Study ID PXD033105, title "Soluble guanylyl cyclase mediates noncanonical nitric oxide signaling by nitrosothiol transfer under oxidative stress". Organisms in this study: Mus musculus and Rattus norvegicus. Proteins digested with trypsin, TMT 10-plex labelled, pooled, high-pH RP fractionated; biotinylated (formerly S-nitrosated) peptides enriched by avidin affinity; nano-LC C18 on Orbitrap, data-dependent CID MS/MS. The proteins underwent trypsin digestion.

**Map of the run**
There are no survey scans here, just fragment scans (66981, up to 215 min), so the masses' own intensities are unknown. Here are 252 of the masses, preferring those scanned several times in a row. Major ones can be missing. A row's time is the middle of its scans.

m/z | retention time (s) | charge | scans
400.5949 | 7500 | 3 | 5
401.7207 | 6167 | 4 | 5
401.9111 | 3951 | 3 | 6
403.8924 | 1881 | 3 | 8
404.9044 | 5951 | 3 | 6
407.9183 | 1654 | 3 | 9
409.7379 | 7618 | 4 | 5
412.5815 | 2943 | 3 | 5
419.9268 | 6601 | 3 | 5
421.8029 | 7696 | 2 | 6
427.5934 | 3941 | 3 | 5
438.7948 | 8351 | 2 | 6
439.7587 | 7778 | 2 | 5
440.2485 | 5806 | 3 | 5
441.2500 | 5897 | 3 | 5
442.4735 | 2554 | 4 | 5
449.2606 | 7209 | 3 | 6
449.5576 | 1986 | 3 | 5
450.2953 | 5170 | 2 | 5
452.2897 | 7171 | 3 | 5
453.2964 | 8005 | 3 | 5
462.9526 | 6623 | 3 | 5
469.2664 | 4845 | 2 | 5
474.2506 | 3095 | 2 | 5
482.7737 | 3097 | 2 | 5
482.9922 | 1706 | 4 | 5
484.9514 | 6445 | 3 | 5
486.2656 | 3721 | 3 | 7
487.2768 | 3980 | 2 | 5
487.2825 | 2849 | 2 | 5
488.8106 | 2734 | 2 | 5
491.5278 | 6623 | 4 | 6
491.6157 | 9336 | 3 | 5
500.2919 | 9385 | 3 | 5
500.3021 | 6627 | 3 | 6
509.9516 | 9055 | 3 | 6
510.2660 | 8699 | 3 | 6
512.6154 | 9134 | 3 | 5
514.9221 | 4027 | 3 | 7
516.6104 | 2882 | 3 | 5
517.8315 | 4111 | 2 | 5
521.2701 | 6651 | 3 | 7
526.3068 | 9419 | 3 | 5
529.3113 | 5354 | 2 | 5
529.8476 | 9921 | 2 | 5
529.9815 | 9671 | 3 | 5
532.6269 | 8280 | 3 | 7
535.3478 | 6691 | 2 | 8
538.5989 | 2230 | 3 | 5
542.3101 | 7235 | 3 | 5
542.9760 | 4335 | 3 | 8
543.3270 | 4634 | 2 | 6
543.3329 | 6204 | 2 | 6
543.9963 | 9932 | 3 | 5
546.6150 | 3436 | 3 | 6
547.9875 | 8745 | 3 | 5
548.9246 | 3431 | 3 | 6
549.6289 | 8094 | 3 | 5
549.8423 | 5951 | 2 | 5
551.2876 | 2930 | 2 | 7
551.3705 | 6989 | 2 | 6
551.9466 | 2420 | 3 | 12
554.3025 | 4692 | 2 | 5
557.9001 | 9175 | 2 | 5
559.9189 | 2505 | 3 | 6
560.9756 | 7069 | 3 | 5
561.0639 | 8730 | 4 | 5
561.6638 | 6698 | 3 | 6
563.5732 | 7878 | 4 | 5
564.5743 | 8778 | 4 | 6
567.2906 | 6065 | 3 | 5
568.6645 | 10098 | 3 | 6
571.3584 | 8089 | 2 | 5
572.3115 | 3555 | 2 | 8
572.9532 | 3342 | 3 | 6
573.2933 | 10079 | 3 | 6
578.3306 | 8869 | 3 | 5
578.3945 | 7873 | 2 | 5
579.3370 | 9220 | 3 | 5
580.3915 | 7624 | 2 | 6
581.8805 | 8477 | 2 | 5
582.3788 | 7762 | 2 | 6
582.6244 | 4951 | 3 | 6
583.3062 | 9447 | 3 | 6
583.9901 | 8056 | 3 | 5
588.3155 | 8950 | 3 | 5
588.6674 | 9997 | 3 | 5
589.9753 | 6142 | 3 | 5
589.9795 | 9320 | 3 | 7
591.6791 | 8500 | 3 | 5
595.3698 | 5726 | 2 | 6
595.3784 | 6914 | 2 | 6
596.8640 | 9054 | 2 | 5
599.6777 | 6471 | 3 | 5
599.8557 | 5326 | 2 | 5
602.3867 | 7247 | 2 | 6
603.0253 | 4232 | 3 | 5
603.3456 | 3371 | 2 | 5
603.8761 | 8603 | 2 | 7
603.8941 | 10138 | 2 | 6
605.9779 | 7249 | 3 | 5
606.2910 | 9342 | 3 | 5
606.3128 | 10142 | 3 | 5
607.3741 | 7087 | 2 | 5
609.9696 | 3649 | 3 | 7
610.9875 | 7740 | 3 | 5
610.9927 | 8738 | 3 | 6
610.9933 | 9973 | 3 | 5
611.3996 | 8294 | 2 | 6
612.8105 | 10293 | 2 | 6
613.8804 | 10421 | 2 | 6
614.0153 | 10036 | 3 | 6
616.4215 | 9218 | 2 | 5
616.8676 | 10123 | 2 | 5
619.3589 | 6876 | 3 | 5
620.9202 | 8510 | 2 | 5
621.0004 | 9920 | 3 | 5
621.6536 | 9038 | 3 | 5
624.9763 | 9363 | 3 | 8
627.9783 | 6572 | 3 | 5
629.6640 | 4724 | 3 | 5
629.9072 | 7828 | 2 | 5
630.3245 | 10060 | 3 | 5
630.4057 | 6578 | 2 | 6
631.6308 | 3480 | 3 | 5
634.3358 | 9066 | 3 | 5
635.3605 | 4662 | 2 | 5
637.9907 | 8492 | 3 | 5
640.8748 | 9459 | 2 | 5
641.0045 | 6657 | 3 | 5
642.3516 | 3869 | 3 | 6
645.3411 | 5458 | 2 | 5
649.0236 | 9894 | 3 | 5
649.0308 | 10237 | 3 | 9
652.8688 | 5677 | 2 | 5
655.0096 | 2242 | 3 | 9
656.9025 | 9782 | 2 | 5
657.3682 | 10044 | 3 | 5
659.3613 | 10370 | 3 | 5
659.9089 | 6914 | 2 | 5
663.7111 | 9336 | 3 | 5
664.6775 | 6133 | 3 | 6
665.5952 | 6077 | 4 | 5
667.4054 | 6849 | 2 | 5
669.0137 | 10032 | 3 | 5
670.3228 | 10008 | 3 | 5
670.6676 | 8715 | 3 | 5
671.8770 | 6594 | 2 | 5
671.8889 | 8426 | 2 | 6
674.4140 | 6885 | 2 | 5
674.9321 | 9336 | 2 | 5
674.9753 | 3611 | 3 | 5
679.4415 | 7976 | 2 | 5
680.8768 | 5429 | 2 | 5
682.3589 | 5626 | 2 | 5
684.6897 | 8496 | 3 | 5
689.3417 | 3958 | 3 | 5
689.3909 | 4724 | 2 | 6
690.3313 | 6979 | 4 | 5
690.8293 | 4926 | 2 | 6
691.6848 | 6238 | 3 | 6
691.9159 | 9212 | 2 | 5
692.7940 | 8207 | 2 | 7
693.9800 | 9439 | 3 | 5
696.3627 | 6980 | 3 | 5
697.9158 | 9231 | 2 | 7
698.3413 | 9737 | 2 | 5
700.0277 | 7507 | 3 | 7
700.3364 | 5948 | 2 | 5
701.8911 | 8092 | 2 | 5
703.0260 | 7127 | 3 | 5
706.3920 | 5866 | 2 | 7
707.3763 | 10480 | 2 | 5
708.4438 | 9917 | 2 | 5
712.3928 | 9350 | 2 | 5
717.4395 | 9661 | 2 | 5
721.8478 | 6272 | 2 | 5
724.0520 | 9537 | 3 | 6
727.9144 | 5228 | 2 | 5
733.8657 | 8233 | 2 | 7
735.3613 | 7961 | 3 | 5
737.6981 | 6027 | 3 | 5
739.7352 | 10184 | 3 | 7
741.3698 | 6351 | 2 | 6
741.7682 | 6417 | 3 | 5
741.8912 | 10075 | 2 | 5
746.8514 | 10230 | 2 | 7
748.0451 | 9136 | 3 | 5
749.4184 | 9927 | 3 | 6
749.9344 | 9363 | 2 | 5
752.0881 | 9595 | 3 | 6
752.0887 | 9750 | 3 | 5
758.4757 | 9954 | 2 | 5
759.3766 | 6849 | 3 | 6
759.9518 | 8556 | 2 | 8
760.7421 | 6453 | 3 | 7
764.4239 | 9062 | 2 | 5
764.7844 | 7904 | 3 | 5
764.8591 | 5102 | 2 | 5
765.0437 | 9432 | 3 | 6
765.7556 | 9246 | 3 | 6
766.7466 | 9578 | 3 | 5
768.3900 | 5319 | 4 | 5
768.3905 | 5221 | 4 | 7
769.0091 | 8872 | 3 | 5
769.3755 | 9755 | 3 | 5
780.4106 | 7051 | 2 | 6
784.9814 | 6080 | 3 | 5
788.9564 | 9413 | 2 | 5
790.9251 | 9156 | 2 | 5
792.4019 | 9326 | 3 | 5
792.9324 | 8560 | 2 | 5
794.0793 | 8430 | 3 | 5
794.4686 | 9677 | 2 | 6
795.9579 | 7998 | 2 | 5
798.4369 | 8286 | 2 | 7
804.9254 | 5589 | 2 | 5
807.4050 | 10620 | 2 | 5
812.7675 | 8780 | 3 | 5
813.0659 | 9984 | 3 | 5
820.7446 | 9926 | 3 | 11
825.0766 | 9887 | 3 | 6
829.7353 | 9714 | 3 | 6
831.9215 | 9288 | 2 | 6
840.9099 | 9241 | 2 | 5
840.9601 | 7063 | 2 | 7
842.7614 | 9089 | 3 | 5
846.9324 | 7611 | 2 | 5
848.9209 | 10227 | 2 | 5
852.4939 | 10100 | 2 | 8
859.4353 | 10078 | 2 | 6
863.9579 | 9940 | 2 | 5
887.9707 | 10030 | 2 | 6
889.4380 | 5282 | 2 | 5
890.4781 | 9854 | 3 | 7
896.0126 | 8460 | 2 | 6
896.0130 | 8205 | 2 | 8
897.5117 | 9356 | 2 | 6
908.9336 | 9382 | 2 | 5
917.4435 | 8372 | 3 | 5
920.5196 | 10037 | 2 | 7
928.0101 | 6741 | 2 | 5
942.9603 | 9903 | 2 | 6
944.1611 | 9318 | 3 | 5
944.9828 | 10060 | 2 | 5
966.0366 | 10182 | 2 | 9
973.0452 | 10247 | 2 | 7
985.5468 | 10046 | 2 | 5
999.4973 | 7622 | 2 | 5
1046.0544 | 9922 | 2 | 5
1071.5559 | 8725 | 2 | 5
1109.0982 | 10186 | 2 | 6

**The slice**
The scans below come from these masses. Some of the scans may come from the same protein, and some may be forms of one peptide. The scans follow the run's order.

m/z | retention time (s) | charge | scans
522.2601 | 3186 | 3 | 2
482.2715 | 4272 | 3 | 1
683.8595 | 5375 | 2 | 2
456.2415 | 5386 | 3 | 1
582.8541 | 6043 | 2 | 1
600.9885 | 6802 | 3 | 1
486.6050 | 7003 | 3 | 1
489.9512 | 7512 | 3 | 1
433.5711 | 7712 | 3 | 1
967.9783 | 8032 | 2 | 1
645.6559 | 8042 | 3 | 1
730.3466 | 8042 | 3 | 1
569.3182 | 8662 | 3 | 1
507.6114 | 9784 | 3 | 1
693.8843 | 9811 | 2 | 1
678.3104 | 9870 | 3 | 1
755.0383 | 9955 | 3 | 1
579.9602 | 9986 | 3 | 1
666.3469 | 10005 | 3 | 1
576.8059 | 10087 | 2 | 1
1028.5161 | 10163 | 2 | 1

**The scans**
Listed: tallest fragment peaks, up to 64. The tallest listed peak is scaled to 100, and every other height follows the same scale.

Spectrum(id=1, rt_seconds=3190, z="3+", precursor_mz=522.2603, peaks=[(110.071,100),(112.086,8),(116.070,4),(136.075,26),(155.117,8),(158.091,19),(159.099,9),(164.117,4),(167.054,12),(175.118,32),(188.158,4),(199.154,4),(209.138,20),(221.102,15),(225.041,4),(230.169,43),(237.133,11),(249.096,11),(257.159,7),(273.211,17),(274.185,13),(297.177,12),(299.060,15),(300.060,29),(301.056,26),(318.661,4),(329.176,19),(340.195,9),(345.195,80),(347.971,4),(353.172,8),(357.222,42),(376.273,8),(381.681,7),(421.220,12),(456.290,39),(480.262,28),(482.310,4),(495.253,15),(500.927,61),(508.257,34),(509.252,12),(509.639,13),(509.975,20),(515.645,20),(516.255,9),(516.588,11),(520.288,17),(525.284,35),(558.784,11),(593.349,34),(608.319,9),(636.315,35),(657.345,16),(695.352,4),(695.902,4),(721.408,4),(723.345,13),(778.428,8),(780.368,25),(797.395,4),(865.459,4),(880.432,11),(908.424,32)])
Sequence: (+229.16)-DYQSGQHVM(+15.99)VR
Confidence in the match: near certain
Protein: Vesicle-fusing ATPase (Nsf, Q9QUL6, Rattus norvegicus)
Identified fragments: imm. H = 110.071, b1 = 345.195, p-CH4SO^3 = 500.927, tag ion = 230.169, y3-CH4SO = 357.222, y4-CH4SO = 456.290, b3 = 636.315, y5-CH4SO = 593.349, b2 = 508.257, b6 = 908.424, y1 = 175.118, a2 = 480.262, imm. Y = 136.075, b5 = 780.368, int(HV-CO) = 209.138, y5^2 = 329.176, y1-NH3 = 158.091, y4 = 520.288, y5 = 657.345, b4 = 723.345, y2 = 274.185, y5-CH4SO^2 = 297.177, y3 = 421.220, int(HV) = 237.133, p-NH3^3 = 516.588, a6 = 880.432, a3 = 608.319, p-H2O^3 = 516.255, y7-CH4SO = 778.428, imm. R-NH3 = 112.086, y2-NH3 = 257.159, y8-CH4SO = 865.459, a4 = 695.352, y6-CH4SO = 721.408

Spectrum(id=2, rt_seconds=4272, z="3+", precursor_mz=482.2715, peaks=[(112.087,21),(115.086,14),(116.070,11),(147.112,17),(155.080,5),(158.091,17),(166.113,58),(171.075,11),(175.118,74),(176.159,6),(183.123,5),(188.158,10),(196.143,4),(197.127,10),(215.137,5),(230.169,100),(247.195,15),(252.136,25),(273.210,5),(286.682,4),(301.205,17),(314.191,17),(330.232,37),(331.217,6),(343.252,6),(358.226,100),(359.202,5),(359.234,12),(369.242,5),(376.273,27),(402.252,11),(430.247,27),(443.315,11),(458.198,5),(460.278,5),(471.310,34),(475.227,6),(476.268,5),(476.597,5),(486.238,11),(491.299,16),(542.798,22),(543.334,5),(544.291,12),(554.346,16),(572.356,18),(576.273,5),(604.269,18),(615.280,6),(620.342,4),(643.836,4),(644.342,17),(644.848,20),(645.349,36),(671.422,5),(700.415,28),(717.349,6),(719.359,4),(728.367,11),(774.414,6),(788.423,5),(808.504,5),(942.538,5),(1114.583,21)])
Sequence: (+229.16)-QITQLEGDRR
Confidence in the match: near certain
Protein: Syntaxin-8 (Stx8, Q9Z2Q7, Rattus norvegicus)
Identified fragments: tag ion = 230.169, b1 = 358.226, y1 = 175.118, y2^2 = 166.113, a1 = 330.232, b2 = 471.310, b4 = 700.415, y4^2 = 252.136, imm. R-NH3 = 112.087, b8 = 1114.583, b3 = 572.356, y2-NH3 = 314.191, y1-NH3 = 158.091, b3-H2O = 554.346, y9^2 = 544.291, a2 = 443.315, y4-NH3 = 486.238, y6-NH3 = 728.367, int(IT-H2O) = 197.127, y2 = 331.217, y5-NH3 = 615.280, p-NH3^3 = 476.597, int(EGDR) = 458.198, b6 = 942.538, int(IT) = 215.137, p-H2O^3 = 476.268

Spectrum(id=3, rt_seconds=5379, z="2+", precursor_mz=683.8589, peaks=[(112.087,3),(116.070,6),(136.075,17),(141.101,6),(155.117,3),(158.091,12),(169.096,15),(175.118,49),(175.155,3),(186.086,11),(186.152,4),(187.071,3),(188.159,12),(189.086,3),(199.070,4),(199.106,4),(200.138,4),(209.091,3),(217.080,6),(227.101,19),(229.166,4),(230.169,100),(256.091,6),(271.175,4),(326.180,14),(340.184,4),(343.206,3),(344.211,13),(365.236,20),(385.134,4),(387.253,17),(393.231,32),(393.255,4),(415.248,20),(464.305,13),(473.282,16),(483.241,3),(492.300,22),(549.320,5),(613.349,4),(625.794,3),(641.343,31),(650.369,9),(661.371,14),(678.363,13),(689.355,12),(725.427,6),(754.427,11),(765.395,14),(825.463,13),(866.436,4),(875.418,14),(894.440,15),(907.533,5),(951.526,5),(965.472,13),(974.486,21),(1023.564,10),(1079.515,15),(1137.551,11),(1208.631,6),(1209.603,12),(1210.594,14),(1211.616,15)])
Sequence: (+229.16)-YVGESEANIR
Confidence in the match: near certain
Protein: Vesicle-fusing ATPase (Nsf, Q9QUL6, Rattus norvegicus)
Identified fragments: tag ion = 230.169, y1 = 175.118, b1 = 393.231, b2 = 492.300, y9 = 974.486, a1 = 365.236, imm. Y = 136.075, y4 = 473.282, b8 = 1079.515, b6 = 894.440, y8 = 875.418, b5 = 765.395, a2 = 464.305, b4 = 678.363, b7 = 965.472, y1-NH3 = 158.091, y6 = 689.355, a4 = 650.369, b3 = 549.320, a6 = 866.436, y2-NH3 = 271.175, imm. R-NH3 = 112.087

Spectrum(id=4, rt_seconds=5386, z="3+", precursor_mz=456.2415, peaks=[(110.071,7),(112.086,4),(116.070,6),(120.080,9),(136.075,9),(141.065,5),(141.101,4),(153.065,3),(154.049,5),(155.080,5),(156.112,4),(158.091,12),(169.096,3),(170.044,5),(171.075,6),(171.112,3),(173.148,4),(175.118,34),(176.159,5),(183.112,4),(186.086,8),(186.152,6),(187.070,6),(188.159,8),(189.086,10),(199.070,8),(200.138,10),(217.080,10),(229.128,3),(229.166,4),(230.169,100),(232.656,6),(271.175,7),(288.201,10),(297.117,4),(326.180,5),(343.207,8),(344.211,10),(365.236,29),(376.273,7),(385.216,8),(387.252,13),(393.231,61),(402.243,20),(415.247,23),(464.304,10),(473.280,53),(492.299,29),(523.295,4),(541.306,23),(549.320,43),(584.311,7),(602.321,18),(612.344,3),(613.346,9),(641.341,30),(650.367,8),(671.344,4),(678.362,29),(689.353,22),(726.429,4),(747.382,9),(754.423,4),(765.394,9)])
Same neutral mass as scan 3, in a different charge state and at about the same time. The peaks in common include that scan's b1, b2, b3, b4, b5, y1, y4 and y6.
Sequence: (+229.16)-YVGESEANIR
Confidence in the match: near certain
Protein: Vesicle-fusing ATPase (Nsf, Q9QUL6, Rattus norvegicus)
Identified fragments: tag ion = 230.169, b1 = 393.231, y4 = 473.280, b3 = 549.320, y1 = 175.118, b2 = 492.299, b4 = 678.362, a1 = 365.236, y6 = 689.353, y3 = 402.243, y5 = 602.321, y1-NH3 = 158.091, int(ES-CO) = 189.086, a2 = 464.304, y2 = 288.201, int(ES) = 217.080, b5-H2O = 747.382, b5 = 765.394, imm. Y = 136.075, a4 = 650.367, int(ES-H2O) = 199.070, int(AN) = 186.086, y3-NH3 = 385.216, y2-NH3 = 271.175, y5-H2O = 584.311, int(GE) = 187.070, y6-H2O = 671.344, imm. R-NH3 = 112.086

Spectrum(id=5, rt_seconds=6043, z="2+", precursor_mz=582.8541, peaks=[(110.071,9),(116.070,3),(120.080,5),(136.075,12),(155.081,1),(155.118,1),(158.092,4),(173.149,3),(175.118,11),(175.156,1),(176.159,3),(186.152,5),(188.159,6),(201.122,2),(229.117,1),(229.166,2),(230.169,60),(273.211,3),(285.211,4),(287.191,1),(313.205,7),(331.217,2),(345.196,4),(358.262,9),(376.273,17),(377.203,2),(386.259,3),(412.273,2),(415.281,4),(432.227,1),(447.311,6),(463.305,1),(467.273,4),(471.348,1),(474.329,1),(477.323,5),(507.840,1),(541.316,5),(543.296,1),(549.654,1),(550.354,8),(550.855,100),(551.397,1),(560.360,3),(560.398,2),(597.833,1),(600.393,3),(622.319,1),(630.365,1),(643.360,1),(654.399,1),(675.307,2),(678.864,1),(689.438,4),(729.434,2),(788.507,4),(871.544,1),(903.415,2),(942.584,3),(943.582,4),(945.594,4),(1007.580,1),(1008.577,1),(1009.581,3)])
Sequence: no confident match

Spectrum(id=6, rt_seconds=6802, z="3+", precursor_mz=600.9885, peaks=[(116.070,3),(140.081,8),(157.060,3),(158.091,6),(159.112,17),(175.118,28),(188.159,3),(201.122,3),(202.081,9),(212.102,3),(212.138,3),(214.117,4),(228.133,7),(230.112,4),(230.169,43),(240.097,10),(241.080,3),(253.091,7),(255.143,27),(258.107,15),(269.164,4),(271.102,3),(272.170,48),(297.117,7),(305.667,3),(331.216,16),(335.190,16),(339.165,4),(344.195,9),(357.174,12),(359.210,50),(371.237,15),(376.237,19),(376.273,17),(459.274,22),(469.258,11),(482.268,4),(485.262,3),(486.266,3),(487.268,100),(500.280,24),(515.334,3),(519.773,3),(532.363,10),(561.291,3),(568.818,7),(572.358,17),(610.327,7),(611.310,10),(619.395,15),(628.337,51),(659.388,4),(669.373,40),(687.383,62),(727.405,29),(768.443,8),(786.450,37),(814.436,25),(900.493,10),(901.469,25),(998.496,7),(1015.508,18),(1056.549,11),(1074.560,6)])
Sequence: (+229.16)-EQISVNSSVQEVPR
Confidence in the match: near certain
Protein: F-box only protein 30 (Fbxo30, Q5XI67, Rattus norvegicus)
Identified fragments: b2 = 487.268, b4 = 687.383, y5 = 628.337, b1 = 359.210, y2 = 272.170, tag ion = 230.169, b4-H2O = 669.373, b5 = 786.450, y6 = 727.405, y1 = 175.118, y2-NH3 = 255.143, y7 = 814.436, y8 = 901.469, y4 = 500.280, a2 = 459.274, y9 = 1015.508, a3 = 572.358, a1 = 331.216, int(QE) = 258.107, y3 = 371.237, int(VQE) = 357.174, b2-H2O = 469.258, b8-H2O = 1056.549, y5-NH3 = 611.310, int(QE-H2O) = 240.097, b6 = 900.493, int(NS) = 202.081, b5-H2O = 768.443, y5-H2O = 610.327, int(VQ) = 228.133, y1-NH3 = 158.091, b8 = 1074.560, y4-H2O = 482.268, int(VQE-H2O) = 339.165, int(QE-CO) = 230.112, a4 = 659.388, int(VN) = 214.117, y5-H2O^2 = 305.667, int(IS) = 201.122

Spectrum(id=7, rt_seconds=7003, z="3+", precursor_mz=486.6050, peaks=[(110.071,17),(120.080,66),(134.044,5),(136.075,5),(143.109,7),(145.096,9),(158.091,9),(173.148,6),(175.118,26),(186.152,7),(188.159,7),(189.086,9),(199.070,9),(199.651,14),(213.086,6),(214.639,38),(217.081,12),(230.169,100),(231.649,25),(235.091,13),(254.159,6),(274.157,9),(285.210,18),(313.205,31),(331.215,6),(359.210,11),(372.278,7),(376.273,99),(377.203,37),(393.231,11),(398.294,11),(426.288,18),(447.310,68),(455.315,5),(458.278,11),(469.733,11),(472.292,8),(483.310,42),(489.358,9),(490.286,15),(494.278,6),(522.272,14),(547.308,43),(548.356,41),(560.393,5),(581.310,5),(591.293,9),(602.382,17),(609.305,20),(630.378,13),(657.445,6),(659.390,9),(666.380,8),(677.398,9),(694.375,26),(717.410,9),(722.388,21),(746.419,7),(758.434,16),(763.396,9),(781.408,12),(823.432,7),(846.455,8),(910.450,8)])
Sequence: (+229.16)-M(+15.99)IGFSETAK(+229.16)
Confidence in the match: near certain
Protein: Vesicle-fusing ATPase (Nsf, Q9QUL6, Rattus norvegicus)
Identified fragments: tag ion = 230.169, y1 = 376.273, y2 = 447.310, imm. F = 120.080, b3 = 547.308, b3-CH4SO = 483.310, y3 = 548.356, b1 = 377.203, b4 = 694.375, b2-CH4SO = 426.288, b2 = 490.286, b4-CH4SO = 630.378, b5 = 781.408, y4-H2O = 659.390, b5-H2O = 763.396, y4 = 677.398, b5-CH4SO = 717.410, b6 = 910.450, b6-CH4SO = 846.455, a4 = 666.380, y5-H2O = 746.419

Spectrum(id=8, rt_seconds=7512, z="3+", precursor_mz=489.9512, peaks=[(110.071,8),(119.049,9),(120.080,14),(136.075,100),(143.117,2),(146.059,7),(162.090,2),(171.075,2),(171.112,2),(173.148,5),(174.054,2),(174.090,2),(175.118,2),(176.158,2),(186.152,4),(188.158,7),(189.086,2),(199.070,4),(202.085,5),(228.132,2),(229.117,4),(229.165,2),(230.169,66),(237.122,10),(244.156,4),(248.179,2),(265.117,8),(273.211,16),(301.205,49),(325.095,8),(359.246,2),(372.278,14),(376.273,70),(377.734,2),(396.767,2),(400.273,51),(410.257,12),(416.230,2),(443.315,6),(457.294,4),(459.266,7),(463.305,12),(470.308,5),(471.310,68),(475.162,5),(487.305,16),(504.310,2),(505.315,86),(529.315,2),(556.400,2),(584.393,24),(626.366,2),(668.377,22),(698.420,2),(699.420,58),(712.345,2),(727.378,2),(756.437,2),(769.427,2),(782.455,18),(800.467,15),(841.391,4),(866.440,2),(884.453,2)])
Sequence: (+229.16)-AVALDTYEK(+229.16)
Confidence in the match: near certain
Protein: Conserved oligomeric Golgi complex subunit 4 (Cog4, Q8R1U1, Mus musculus)
Identified fragments: imm. Y = 136.075, y2 = 505.315, y1 = 376.273, b3 = 471.310, tag ion = 230.169, b5 = 699.420, b2 = 400.273, b1 = 301.205, b4 = 584.393, y3 = 668.377, b6-H2O = 782.455, a1 = 273.211, y2-H2O = 487.305, b6 = 800.467, a2 = 372.278, int(TY-CO) = 237.122, int(TY) = 265.117, a3 = 443.315, int(LD) = 229.117, y2-H2O^2 = 244.156, a4 = 556.400, y5-H2O = 866.440, int(VA-CO) = 143.117, y4 = 769.427, y5 = 884.453, int(VA) = 171.112, y1-NH3 = 359.246

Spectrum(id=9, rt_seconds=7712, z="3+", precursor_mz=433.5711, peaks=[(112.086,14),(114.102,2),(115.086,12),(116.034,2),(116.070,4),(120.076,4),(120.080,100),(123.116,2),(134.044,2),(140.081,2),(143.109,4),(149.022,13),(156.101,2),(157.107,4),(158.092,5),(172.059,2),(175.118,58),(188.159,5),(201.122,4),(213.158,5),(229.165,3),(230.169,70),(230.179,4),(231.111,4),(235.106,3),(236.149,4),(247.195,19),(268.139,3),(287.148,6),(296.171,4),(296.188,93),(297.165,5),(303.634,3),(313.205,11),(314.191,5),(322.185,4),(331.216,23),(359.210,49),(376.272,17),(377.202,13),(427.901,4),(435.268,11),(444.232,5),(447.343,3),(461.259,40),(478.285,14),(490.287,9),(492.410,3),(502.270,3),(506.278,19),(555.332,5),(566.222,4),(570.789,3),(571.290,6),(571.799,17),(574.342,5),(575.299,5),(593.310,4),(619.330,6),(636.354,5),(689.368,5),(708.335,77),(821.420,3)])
Sequence: (+229.16)-EFSDIFRR
Confidence in the match: near certain
Protein: Vesicle-fusing ATPase (Nsf, Q9QUL6, Rattus norvegicus)
Identified fragments: imm. F = 120.080, y4^2 = 296.188, b4 = 708.335, tag ion = 230.169, y1 = 175.118, b1 = 359.210, y3-NH3 = 461.259, y2 = 331.216, b2 = 506.278, y3 = 478.285, imm. R-NH3 = 112.086, y2-H2O = 313.205, y4-NH3 = 574.342, y1-NH3 = 158.092, y5-NH3 = 689.368, b3-H2O = 575.299, y2-NH3 = 314.191, b3 = 593.310, y1-H2O = 157.107, b5 = 821.420, int(FS) = 235.106

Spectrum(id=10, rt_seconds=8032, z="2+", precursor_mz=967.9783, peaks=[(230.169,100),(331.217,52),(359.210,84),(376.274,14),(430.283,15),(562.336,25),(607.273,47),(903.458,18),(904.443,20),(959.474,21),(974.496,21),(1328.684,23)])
Sequence: (+229.16)-EVC(+45.99)PSAVAPEDGEK(+229.16)
Confidence in the match: very likely
Protein: Autophagy protein 5 (Atg5, Q3MQ06, Rattus norvegicus)
Identified fragments: tag ion = 230.169, b1 = 359.210, a1 = 331.217, b3 = 607.273, y3 = 562.336, y11 = 1328.684, y7 = 974.496, p-NH3^2 = 959.474, y6 = 903.458, a2 = 430.283, y1 = 376.274

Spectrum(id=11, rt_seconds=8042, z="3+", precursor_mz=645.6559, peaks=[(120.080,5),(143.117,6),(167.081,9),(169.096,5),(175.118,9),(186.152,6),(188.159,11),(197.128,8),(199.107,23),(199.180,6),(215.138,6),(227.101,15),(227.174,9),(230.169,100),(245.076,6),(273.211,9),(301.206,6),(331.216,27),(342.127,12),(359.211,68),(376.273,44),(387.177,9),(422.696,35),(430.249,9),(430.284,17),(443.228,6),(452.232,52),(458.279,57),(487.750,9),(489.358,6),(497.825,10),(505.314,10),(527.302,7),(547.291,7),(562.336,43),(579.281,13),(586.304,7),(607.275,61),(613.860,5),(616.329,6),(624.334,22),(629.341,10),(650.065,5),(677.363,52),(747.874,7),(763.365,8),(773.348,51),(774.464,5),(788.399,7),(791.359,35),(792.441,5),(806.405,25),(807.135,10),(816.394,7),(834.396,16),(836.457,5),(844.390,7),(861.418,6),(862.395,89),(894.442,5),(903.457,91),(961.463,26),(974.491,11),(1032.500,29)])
The same neutral mass as scan 10, at another charge and at about the same time. Recurring here: scan 10's b1, b3, y1, y3, y6 and y7.
Sequence: (+229.16)-EVC(+45.99)PSAVAPEDGEK(+229.16)
Confidence in the match: near certain
Protein: Autophagy protein 5 (Atg5, Q3MQ06, Rattus norvegicus)
Identified fragments: tag ion = 230.169, y6 = 903.457, b6 = 862.395, b1 = 359.211, b3 = 607.275, b2 = 458.279, y6^2 = 452.232, y4 = 677.363, b5-H2O = 773.348, y1 = 376.273, y3 = 562.336, b5 = 791.359, b8 = 1032.500, a1 = 331.216, b7 = 961.463, y5 = 806.405, int(PE-CO) = 199.107, a2 = 430.284, a6 = 834.396, int(PE) = 227.101, a3 = 579.281, int(PED) = 342.127, y7 = 974.491, y2 = 505.314, y7^2 = 487.750, a5 = 763.365, b6-H2O = 844.390, y5-H2O = 788.399, y6-H2O^2 = 443.228, int(ED) = 245.076, int(AP) = 169.096

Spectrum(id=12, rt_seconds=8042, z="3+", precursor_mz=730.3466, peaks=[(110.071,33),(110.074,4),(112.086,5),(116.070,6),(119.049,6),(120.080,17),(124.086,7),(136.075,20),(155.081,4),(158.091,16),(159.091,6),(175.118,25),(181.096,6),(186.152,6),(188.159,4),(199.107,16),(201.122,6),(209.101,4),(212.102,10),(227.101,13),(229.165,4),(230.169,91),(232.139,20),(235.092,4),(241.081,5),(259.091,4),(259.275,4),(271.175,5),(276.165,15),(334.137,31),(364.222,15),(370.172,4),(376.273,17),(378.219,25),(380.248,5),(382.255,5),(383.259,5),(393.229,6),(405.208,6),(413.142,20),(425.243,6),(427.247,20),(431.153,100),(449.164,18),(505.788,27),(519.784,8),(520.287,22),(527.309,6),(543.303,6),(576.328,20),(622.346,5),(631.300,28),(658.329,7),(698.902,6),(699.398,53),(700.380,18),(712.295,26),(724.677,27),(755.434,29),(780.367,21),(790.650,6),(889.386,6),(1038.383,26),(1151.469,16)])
Sequence: (+229.16)-RGTPNPWLC(+45.99)EEPEETR
Confidence in the match: near certain
Protein: Syntaxin-8 (Stx8, Q9Z2Q7, Rattus norvegicus)
Identified fragments: tag ion = 230.169, b5 = 755.434, y5 = 631.300, p-NH3^3 = 724.677, y8 = 1038.383, y1 = 175.118, b5^2 = 378.219, b8^2 = 576.328, int(WLC(+45.99)) = 449.164, y9 = 1151.469, y1-NH3 = 158.091, y2 = 276.165, b7^2 = 519.784, b3-NH3 = 527.309, y7 = 889.386, imm. W = 159.091, y3 = 405.208, imm. R-NH3 = 112.086, int(GTPN) = 370.172

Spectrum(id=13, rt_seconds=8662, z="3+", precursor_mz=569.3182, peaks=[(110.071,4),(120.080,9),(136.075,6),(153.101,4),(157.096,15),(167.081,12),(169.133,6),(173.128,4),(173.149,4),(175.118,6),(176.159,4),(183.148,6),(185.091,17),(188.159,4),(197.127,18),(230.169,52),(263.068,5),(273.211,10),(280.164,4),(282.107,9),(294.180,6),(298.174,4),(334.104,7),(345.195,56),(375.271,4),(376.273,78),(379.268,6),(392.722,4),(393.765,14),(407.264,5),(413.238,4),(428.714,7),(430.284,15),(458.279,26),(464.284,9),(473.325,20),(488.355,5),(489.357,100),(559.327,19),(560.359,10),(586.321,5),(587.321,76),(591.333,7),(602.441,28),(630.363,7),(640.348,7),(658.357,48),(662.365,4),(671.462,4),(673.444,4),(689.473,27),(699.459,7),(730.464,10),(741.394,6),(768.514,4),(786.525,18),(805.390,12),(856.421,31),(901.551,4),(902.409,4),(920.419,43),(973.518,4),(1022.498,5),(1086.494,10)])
Sequence: (+229.16)-DIEAM(+15.99)DPSILK(+229.16)
Confidence in the match: near certain
Protein: Vesicle-fusing ATPase (Nsf, Q9QUL6, Rattus norvegicus)
Identified fragments: y2 = 489.357, y1 = 376.273, b3 = 587.321, b1 = 345.195, tag ion = 230.169, b4 = 658.357, b6 = 920.419, b6-CH4SO = 856.421, y3 = 602.441, y4 = 689.473, b2 = 458.279, a3 = 559.327, y5 = 786.525, int(PS) = 185.091, a2 = 430.284, int(PS-CO) = 157.096, y5^2 = 393.765, int(PS-H2O) = 167.081, b5 = 805.390, b8-H2O = 1086.494, a4 = 630.363, int(AM(+15.99)D) = 334.104, b4-H2O = 640.348, b5-CH4SO = 741.394, int(M(+15.99)D) = 263.068, b6-H2O = 902.409, int(PSI-H2O) = 280.164, y6 = 901.551, y4-H2O = 671.462, y5-H2O = 768.514, int(PSI) = 298.174

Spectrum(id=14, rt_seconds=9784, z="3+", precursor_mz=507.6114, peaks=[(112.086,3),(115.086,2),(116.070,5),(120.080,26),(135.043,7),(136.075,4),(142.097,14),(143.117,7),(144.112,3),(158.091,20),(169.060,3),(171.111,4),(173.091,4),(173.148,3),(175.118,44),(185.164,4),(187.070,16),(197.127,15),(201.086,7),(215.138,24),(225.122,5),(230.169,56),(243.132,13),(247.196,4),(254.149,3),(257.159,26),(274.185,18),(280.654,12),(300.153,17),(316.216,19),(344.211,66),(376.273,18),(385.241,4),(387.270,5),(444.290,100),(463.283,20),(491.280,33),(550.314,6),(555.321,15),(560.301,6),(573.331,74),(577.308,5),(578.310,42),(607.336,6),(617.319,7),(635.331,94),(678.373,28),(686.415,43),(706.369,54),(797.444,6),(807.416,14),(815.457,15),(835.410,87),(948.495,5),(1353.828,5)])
Sequence: (+229.16)-NFSGAELEGLVR
Confidence in the match: near certain
Protein: Vesicle-fusing ATPase (Nsf, Q9QUL6, Rattus norvegicus)
Identified fragments: y4 = 444.290, b4 = 635.331, b6 = 835.410, y5 = 573.331, b1 = 344.211, tag ion = 230.169, b5 = 706.369, y1 = 175.118, y6 = 686.415, b3 = 578.310, b2 = 491.280, a5 = 678.373, imm. F = 120.080, y2-NH3 = 257.159, int(EL-CO) = 215.138, a2 = 463.283, y1-NH3 = 158.091, a1 = 316.216, y2 = 274.185, int(LEG) = 300.153, int(EG) = 187.070, y5-H2O = 555.321, y7 = 815.457, a6 = 807.416, int(EL) = 243.132, int(GL-CO) = 143.117, int(AE) = 201.086, b4-H2O = 617.319, a3 = 550.314, y7-H2O = 797.444, b3-H2O = 560.301, a4 = 607.336, b7 = 948.495, int(EL-H2O) = 225.122, y3 = 387.270, int(AE-CO) = 173.091, int(GL) = 171.111, int(EG-H2O) = 169.060, imm. R-NH3 = 112.086

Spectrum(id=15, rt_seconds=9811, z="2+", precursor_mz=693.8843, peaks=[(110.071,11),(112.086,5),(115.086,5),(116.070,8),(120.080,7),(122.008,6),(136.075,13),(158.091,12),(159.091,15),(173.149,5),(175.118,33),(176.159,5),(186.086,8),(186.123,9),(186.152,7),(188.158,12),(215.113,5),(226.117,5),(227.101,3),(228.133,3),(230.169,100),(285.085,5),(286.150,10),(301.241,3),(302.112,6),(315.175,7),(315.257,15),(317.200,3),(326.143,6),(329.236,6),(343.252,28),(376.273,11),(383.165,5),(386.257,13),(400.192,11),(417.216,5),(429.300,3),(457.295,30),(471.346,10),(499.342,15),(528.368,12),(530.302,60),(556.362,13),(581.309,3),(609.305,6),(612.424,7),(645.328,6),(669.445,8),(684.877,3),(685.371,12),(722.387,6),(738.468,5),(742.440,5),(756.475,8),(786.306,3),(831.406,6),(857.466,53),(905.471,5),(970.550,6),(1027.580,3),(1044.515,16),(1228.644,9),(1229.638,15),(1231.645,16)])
Sequence: (+229.16)-LNVWDIGGQR
Confidence in the match: near certain
Protein: ADP-ribosylation factor-like protein 3 (Arl3, P37996, Rattus norvegicus)
Identified fragments: tag ion = 230.169, y5 = 530.302, b5 = 857.466, y1 = 175.118, b2 = 457.295, b1 = 343.252, y9 = 1044.515, a1 = 315.257, imm. W = 159.091, b3 = 556.362, y1-NH3 = 158.091, p-NH3^2 = 685.371, a3 = 528.368, y4-NH3 = 400.192, y2-NH3 = 286.150, int(GQ) = 186.086, y6 = 645.328, y7 = 831.406, int(WD) = 302.112, b6 = 970.550, imm. R-NH3 = 112.086, b4 = 742.440, y4 = 417.216, b7 = 1027.580, int(IGG) = 228.133, p-H2O^2 = 684.877, a2 = 429.300

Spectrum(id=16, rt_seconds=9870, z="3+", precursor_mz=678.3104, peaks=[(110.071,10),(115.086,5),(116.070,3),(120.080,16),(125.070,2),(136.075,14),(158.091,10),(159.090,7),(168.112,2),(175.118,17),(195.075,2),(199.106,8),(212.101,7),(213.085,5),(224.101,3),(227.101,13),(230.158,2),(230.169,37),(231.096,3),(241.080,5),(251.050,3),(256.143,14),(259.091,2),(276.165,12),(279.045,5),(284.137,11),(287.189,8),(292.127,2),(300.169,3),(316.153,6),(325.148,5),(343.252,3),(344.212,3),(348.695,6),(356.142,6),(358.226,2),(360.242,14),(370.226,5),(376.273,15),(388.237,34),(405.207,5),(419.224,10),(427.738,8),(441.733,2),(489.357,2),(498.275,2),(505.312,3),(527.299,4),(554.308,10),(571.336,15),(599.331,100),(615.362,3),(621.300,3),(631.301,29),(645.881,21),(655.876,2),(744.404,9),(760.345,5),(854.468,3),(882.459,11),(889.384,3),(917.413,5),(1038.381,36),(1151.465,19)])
Relative to scan 12, the neutral mass is about 156.11 Da lighter. The peaks in common include scan 12's y1, y2, y3, y5, y7, y8 and y9. Moved by the same mass: scan 12's b5 to 599.331 (b4 here).
Sequence: (+229.16)-GTPNPWLC(+45.99)EEPEETR
Confidence in the match: near certain
Protein: Syntaxin-8 (Stx8, Q9Z2Q7, Rattus norvegicus)
Identified fragments: b4 = 599.331, tag ion = 230.169, y8 = 1038.381, b2 = 388.237, y5 = 631.301, y9 = 1151.465, y1 = 175.118, a4 = 571.336, int(PW-CO) = 256.143, a2 = 360.242, int(EP) = 227.101, y2 = 276.165, b6 = 882.459, int(PW) = 284.137, y1-NH3 = 158.091, b1 = 287.189, int(TP) = 199.106, int(PN) = 212.101, imm. W = 159.090, int(EEP) = 356.142, y5^2 = 316.153, int(ET-H2O) = 213.085, b2-H2O = 370.226, y6 = 760.345, int(EE-H2O) = 241.080, y3 = 405.207, int(C(+45.99)E) = 279.045, y7 = 889.384, a6 = 854.468, int(ET) = 231.096, int(C(+45.99)E-CO) = 251.050, int(WL) = 300.169, int(EE) = 259.091

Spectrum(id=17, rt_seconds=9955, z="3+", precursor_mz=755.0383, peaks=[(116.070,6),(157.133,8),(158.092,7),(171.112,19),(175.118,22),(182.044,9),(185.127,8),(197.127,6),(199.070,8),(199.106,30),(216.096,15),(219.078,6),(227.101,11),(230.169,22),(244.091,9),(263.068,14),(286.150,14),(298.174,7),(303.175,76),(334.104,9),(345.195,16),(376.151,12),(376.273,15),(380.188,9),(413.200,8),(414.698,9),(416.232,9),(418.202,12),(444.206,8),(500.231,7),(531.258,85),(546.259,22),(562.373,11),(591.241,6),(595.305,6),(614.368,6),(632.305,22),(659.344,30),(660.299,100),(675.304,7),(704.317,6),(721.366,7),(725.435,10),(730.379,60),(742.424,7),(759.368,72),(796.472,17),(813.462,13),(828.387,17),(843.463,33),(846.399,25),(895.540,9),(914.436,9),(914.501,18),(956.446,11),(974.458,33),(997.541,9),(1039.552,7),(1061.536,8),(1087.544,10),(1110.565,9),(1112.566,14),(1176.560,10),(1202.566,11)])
Sequence: (+229.16)-DADEVSQLDM(+15.99)ALALQDQR
Confidence in the match: near certain
Protein: F-box only protein 30 (Fbxo30, Q5XI67, Rattus norvegicus)
Identified fragments: b4 = 660.299, b3 = 531.258, y2 = 303.175, b5 = 759.368, y6 = 730.379, y7 = 843.463, b7 = 974.458, y5 = 659.344, b6 = 846.399, tag ion = 230.169, y1 = 175.118, y4 = 546.259, a4 = 632.305, y8 = 914.501, b6-H2O = 828.387, b1 = 345.195, int(SQ) = 216.096, int(DM(+15.99)) = 263.068, y10-CH4SO = 1112.566, y2-NH3 = 286.150, y3 = 418.202, int(LDM(+15.99)) = 376.151, b7-H2O = 956.446, b9 = 1202.566, y10 = 1176.560, b8 = 1087.544, int(QD) = 244.091, b2 = 416.232, int(DM(+15.99)A) = 334.104, y9-CH4SO = 997.541, int(EVSQ) = 444.206, int(AL-CO) = 157.133, y9 = 1061.536, int(AL) = 185.127, y1-NH3 = 158.092, int(M(+15.99)A) = 219.078

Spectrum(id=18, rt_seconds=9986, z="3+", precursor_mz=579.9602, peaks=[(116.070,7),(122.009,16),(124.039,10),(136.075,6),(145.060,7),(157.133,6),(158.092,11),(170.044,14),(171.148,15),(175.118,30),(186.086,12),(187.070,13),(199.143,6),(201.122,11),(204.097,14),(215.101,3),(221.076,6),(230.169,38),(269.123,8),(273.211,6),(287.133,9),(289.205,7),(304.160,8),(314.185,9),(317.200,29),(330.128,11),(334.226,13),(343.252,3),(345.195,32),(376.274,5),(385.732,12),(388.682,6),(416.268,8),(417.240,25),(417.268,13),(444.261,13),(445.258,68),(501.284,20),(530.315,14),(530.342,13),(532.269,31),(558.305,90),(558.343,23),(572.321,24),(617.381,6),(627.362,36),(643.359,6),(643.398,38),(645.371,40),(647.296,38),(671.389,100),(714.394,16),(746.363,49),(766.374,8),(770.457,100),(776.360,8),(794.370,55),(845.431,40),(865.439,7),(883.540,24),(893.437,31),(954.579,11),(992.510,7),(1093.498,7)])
Sequence: (+229.16)-SQLSC(+45.99)VVVDDIER
Confidence in the match: near certain
Protein: Vesicle-fusing ATPase (Nsf, Q9QUL6, Rattus norvegicus)
Identified fragments: b2 = 445.258, b5 = 794.370, y6 = 746.363, b4 = 645.371, y7 = 845.431, y5 = 647.296, tag ion = 230.169, b4-H2O = 627.362, y4 = 532.269, b6 = 893.437, y1 = 175.118, b1 = 317.200, y3 = 417.240, b3 = 558.343, int(VV-CO) = 171.148, a3 = 530.342, a2 = 417.268, y1-NH3 = 158.092, int(VDD) = 330.128, int(LS) = 201.122, y2-NH3 = 287.133, b5-H2O = 776.360, y2 = 304.160, a5 = 766.374, y9 = 1093.498, a6 = 865.439, a1 = 289.205, b7 = 992.510, int(VV) = 199.143, a4 = 617.381, int(VD) = 215.101

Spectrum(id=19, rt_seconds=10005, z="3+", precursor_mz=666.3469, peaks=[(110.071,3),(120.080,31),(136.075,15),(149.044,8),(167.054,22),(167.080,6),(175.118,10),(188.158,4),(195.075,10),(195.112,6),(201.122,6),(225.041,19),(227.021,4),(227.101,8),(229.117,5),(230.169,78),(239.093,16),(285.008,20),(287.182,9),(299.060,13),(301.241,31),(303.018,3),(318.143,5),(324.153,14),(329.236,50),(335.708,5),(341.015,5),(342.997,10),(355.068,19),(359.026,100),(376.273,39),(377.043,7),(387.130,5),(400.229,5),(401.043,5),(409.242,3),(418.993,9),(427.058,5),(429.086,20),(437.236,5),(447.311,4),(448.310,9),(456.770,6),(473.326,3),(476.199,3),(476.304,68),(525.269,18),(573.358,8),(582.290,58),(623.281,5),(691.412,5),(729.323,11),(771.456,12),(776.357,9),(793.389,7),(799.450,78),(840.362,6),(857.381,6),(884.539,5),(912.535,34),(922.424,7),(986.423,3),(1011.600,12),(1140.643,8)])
Sequence: (+229.16)-VFPPEIVEQM(+15.99)GC(+45.99)K(+229.16)
Confidence in the match: near certain
Protein: Vesicle-fusing ATPase (Nsf, Q9QUL6, Rattus norvegicus)
Identified fragments: tag ion = 230.169, b5 = 799.450, b2 = 476.304, y3 = 582.290, b1 = 329.236, y1 = 376.273, b6 = 912.535, a1 = 301.241, imm. F = 120.080, y2 = 525.269, int(PPE) = 324.153, b7 = 1011.600, a5 = 771.456, y4 = 729.323, a2 = 448.310, b8 = 1140.643, b3 = 573.358, int(PE) = 227.101, y5-CH4SO = 793.389, y6-CH4SO = 922.424, y5-NH3 = 840.362, int(VE-CO) = 201.122, y5 = 857.381, int(PP) = 195.112, int(VE) = 229.117, a6 = 884.539, int(PPEI) = 437.236, y6 = 986.423

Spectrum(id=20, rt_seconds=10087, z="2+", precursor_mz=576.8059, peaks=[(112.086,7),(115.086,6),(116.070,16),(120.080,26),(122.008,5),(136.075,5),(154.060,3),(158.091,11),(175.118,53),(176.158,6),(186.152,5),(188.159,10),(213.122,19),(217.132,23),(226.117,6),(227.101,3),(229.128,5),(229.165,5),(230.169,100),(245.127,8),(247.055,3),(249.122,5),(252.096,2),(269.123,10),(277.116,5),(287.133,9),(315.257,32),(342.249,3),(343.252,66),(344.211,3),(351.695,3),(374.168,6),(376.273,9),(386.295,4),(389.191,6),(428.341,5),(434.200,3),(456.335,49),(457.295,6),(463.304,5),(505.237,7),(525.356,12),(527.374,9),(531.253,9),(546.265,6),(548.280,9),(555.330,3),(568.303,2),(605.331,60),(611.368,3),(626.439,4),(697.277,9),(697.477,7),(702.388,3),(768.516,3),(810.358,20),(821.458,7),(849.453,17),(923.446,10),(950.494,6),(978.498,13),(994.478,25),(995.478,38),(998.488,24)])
Sequence: (+229.16)-LLC(+45.99)PFER
Confidence in the match: near certain
Protein: F-box only protein 30 (Fbxo30, Q5XI67, Rattus norvegicus)
Identified fragments: tag ion = 230.169, b1 = 343.252, b3 = 605.331, y1 = 175.118, b2 = 456.335, a1 = 315.257, imm. F = 120.080, int(PF-CO) = 217.132, y6 = 810.358, b5 = 849.453, b6 = 978.498, y1-NH3 = 158.091, y4 = 548.280, y4-NH3 = 531.253, y5 = 697.277, y2-NH3 = 287.133, int(PF) = 245.127, imm. R-NH3 = 112.086, a5 = 821.458, int(PFE) = 374.168, a6 = 950.494, int(FE) = 277.116, a2 = 428.341, int(FE-CO) = 249.122, int(C(+45.99)P) = 247.055, y3-NH3 = 434.200, b4 = 702.388

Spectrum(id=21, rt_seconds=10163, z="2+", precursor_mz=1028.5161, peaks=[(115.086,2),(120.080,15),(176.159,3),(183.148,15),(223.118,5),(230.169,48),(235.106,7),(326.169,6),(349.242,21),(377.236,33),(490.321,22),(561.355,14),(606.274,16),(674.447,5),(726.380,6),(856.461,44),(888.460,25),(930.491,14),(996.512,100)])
Sequence: (+229.16)-FLALM(+15.99)REEGASPLDFD
Confidence in the match: very likely
Protein: Vesicle-fusing ATPase (Nsf, Q9QUL6, Rattus norvegicus)
Identified fragments: p-CH4SO^2 = 996.512, tag ion = 230.169, b1 = 377.236, b14^2 = 888.460, b2 = 490.321, a1 = 349.242, y5 = 606.274, imm. F = 120.080, b3 = 561.355, int(PLD) = 326.169, b4 = 674.447

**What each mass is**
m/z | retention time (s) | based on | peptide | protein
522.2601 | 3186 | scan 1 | (+229.16)-DYQSGQHVM(+15.99)VR | Nsf
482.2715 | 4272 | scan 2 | (+229.16)-QITQLEGDRR | Stx8
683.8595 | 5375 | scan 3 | (+229.16)-YVGESEANIR | Nsf
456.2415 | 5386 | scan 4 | (+229.16)-YVGESEANIR | Nsf
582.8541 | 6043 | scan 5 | not assigned | -
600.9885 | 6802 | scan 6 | (+229.16)-EQISVNSSVQEVPR | Fbxo30
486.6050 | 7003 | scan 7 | (+229.16)-M(+15.99)IGFSETAK(+229.16) | Nsf
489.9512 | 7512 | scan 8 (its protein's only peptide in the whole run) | (+229.16)-AVALDTYEK(+229.16) | Cog4 (rests on one peptide)
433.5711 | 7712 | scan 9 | (+229.16)-EFSDIFRR | Nsf
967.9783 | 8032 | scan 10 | (+229.16)-EVC(+45.99)PSAVAPEDGEK(+229.16) | Atg5
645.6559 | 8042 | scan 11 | (+229.16)-EVC(+45.99)PSAVAPEDGEK(+229.16) | Atg5
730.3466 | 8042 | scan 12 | (+229.16)-RGTPNPWLC(+45.99)EEPEETR | Stx8
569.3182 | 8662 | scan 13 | (+229.16)-DIEAM(+15.99)DPSILK(+229.16) | Nsf
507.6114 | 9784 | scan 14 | (+229.16)-NFSGAELEGLVR | Nsf
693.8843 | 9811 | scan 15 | (+229.16)-LNVWDIGGQR | Arl3
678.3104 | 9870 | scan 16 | (+229.16)-GTPNPWLC(+45.99)EEPEETR | Stx8
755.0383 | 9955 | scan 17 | (+229.16)-DADEVSQLDM(+15.99)ALALQDQR | Fbxo30
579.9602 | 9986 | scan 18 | (+229.16)-SQLSC(+45.99)VVVDDIER | Nsf
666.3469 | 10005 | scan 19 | (+229.16)-VFPPEIVEQM(+15.99)GC(+45.99)K(+229.16) | Nsf
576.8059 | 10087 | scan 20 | (+229.16)-LLC(+45.99)PFER | Fbxo30
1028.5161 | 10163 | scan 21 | (+229.16)-FLALM(+15.99)REEGASPLDFD | Nsf

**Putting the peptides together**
- Scans 1, 3, 4, 7, 9, 13, 14, 18, 19 and 21: 9 peptides of Vesicle-fusing ATPase (Nsf, Q9QUL6, Rattus norvegicus). These scans cover residues 28-38, 151-161, 226-233, 239-251, 294-303, 435-446, 573-581, 595-607 and 729-744 of its 744 residues.
- Scans 2, 12 and 16: 3 peptides of Syntaxin-8 (Stx8, Q9Z2Q7, Rattus norvegicus). These scans cover residues 70-79 and 118-133 of its 236 residues.
- Scans 6, 17 and 20: 3 peptides of F-box only protein 30 (Fbxo30, Q5XI67, Rattus norvegicus). These scans cover residues 52-58, 114-131 and 155-168 of its 742 residues.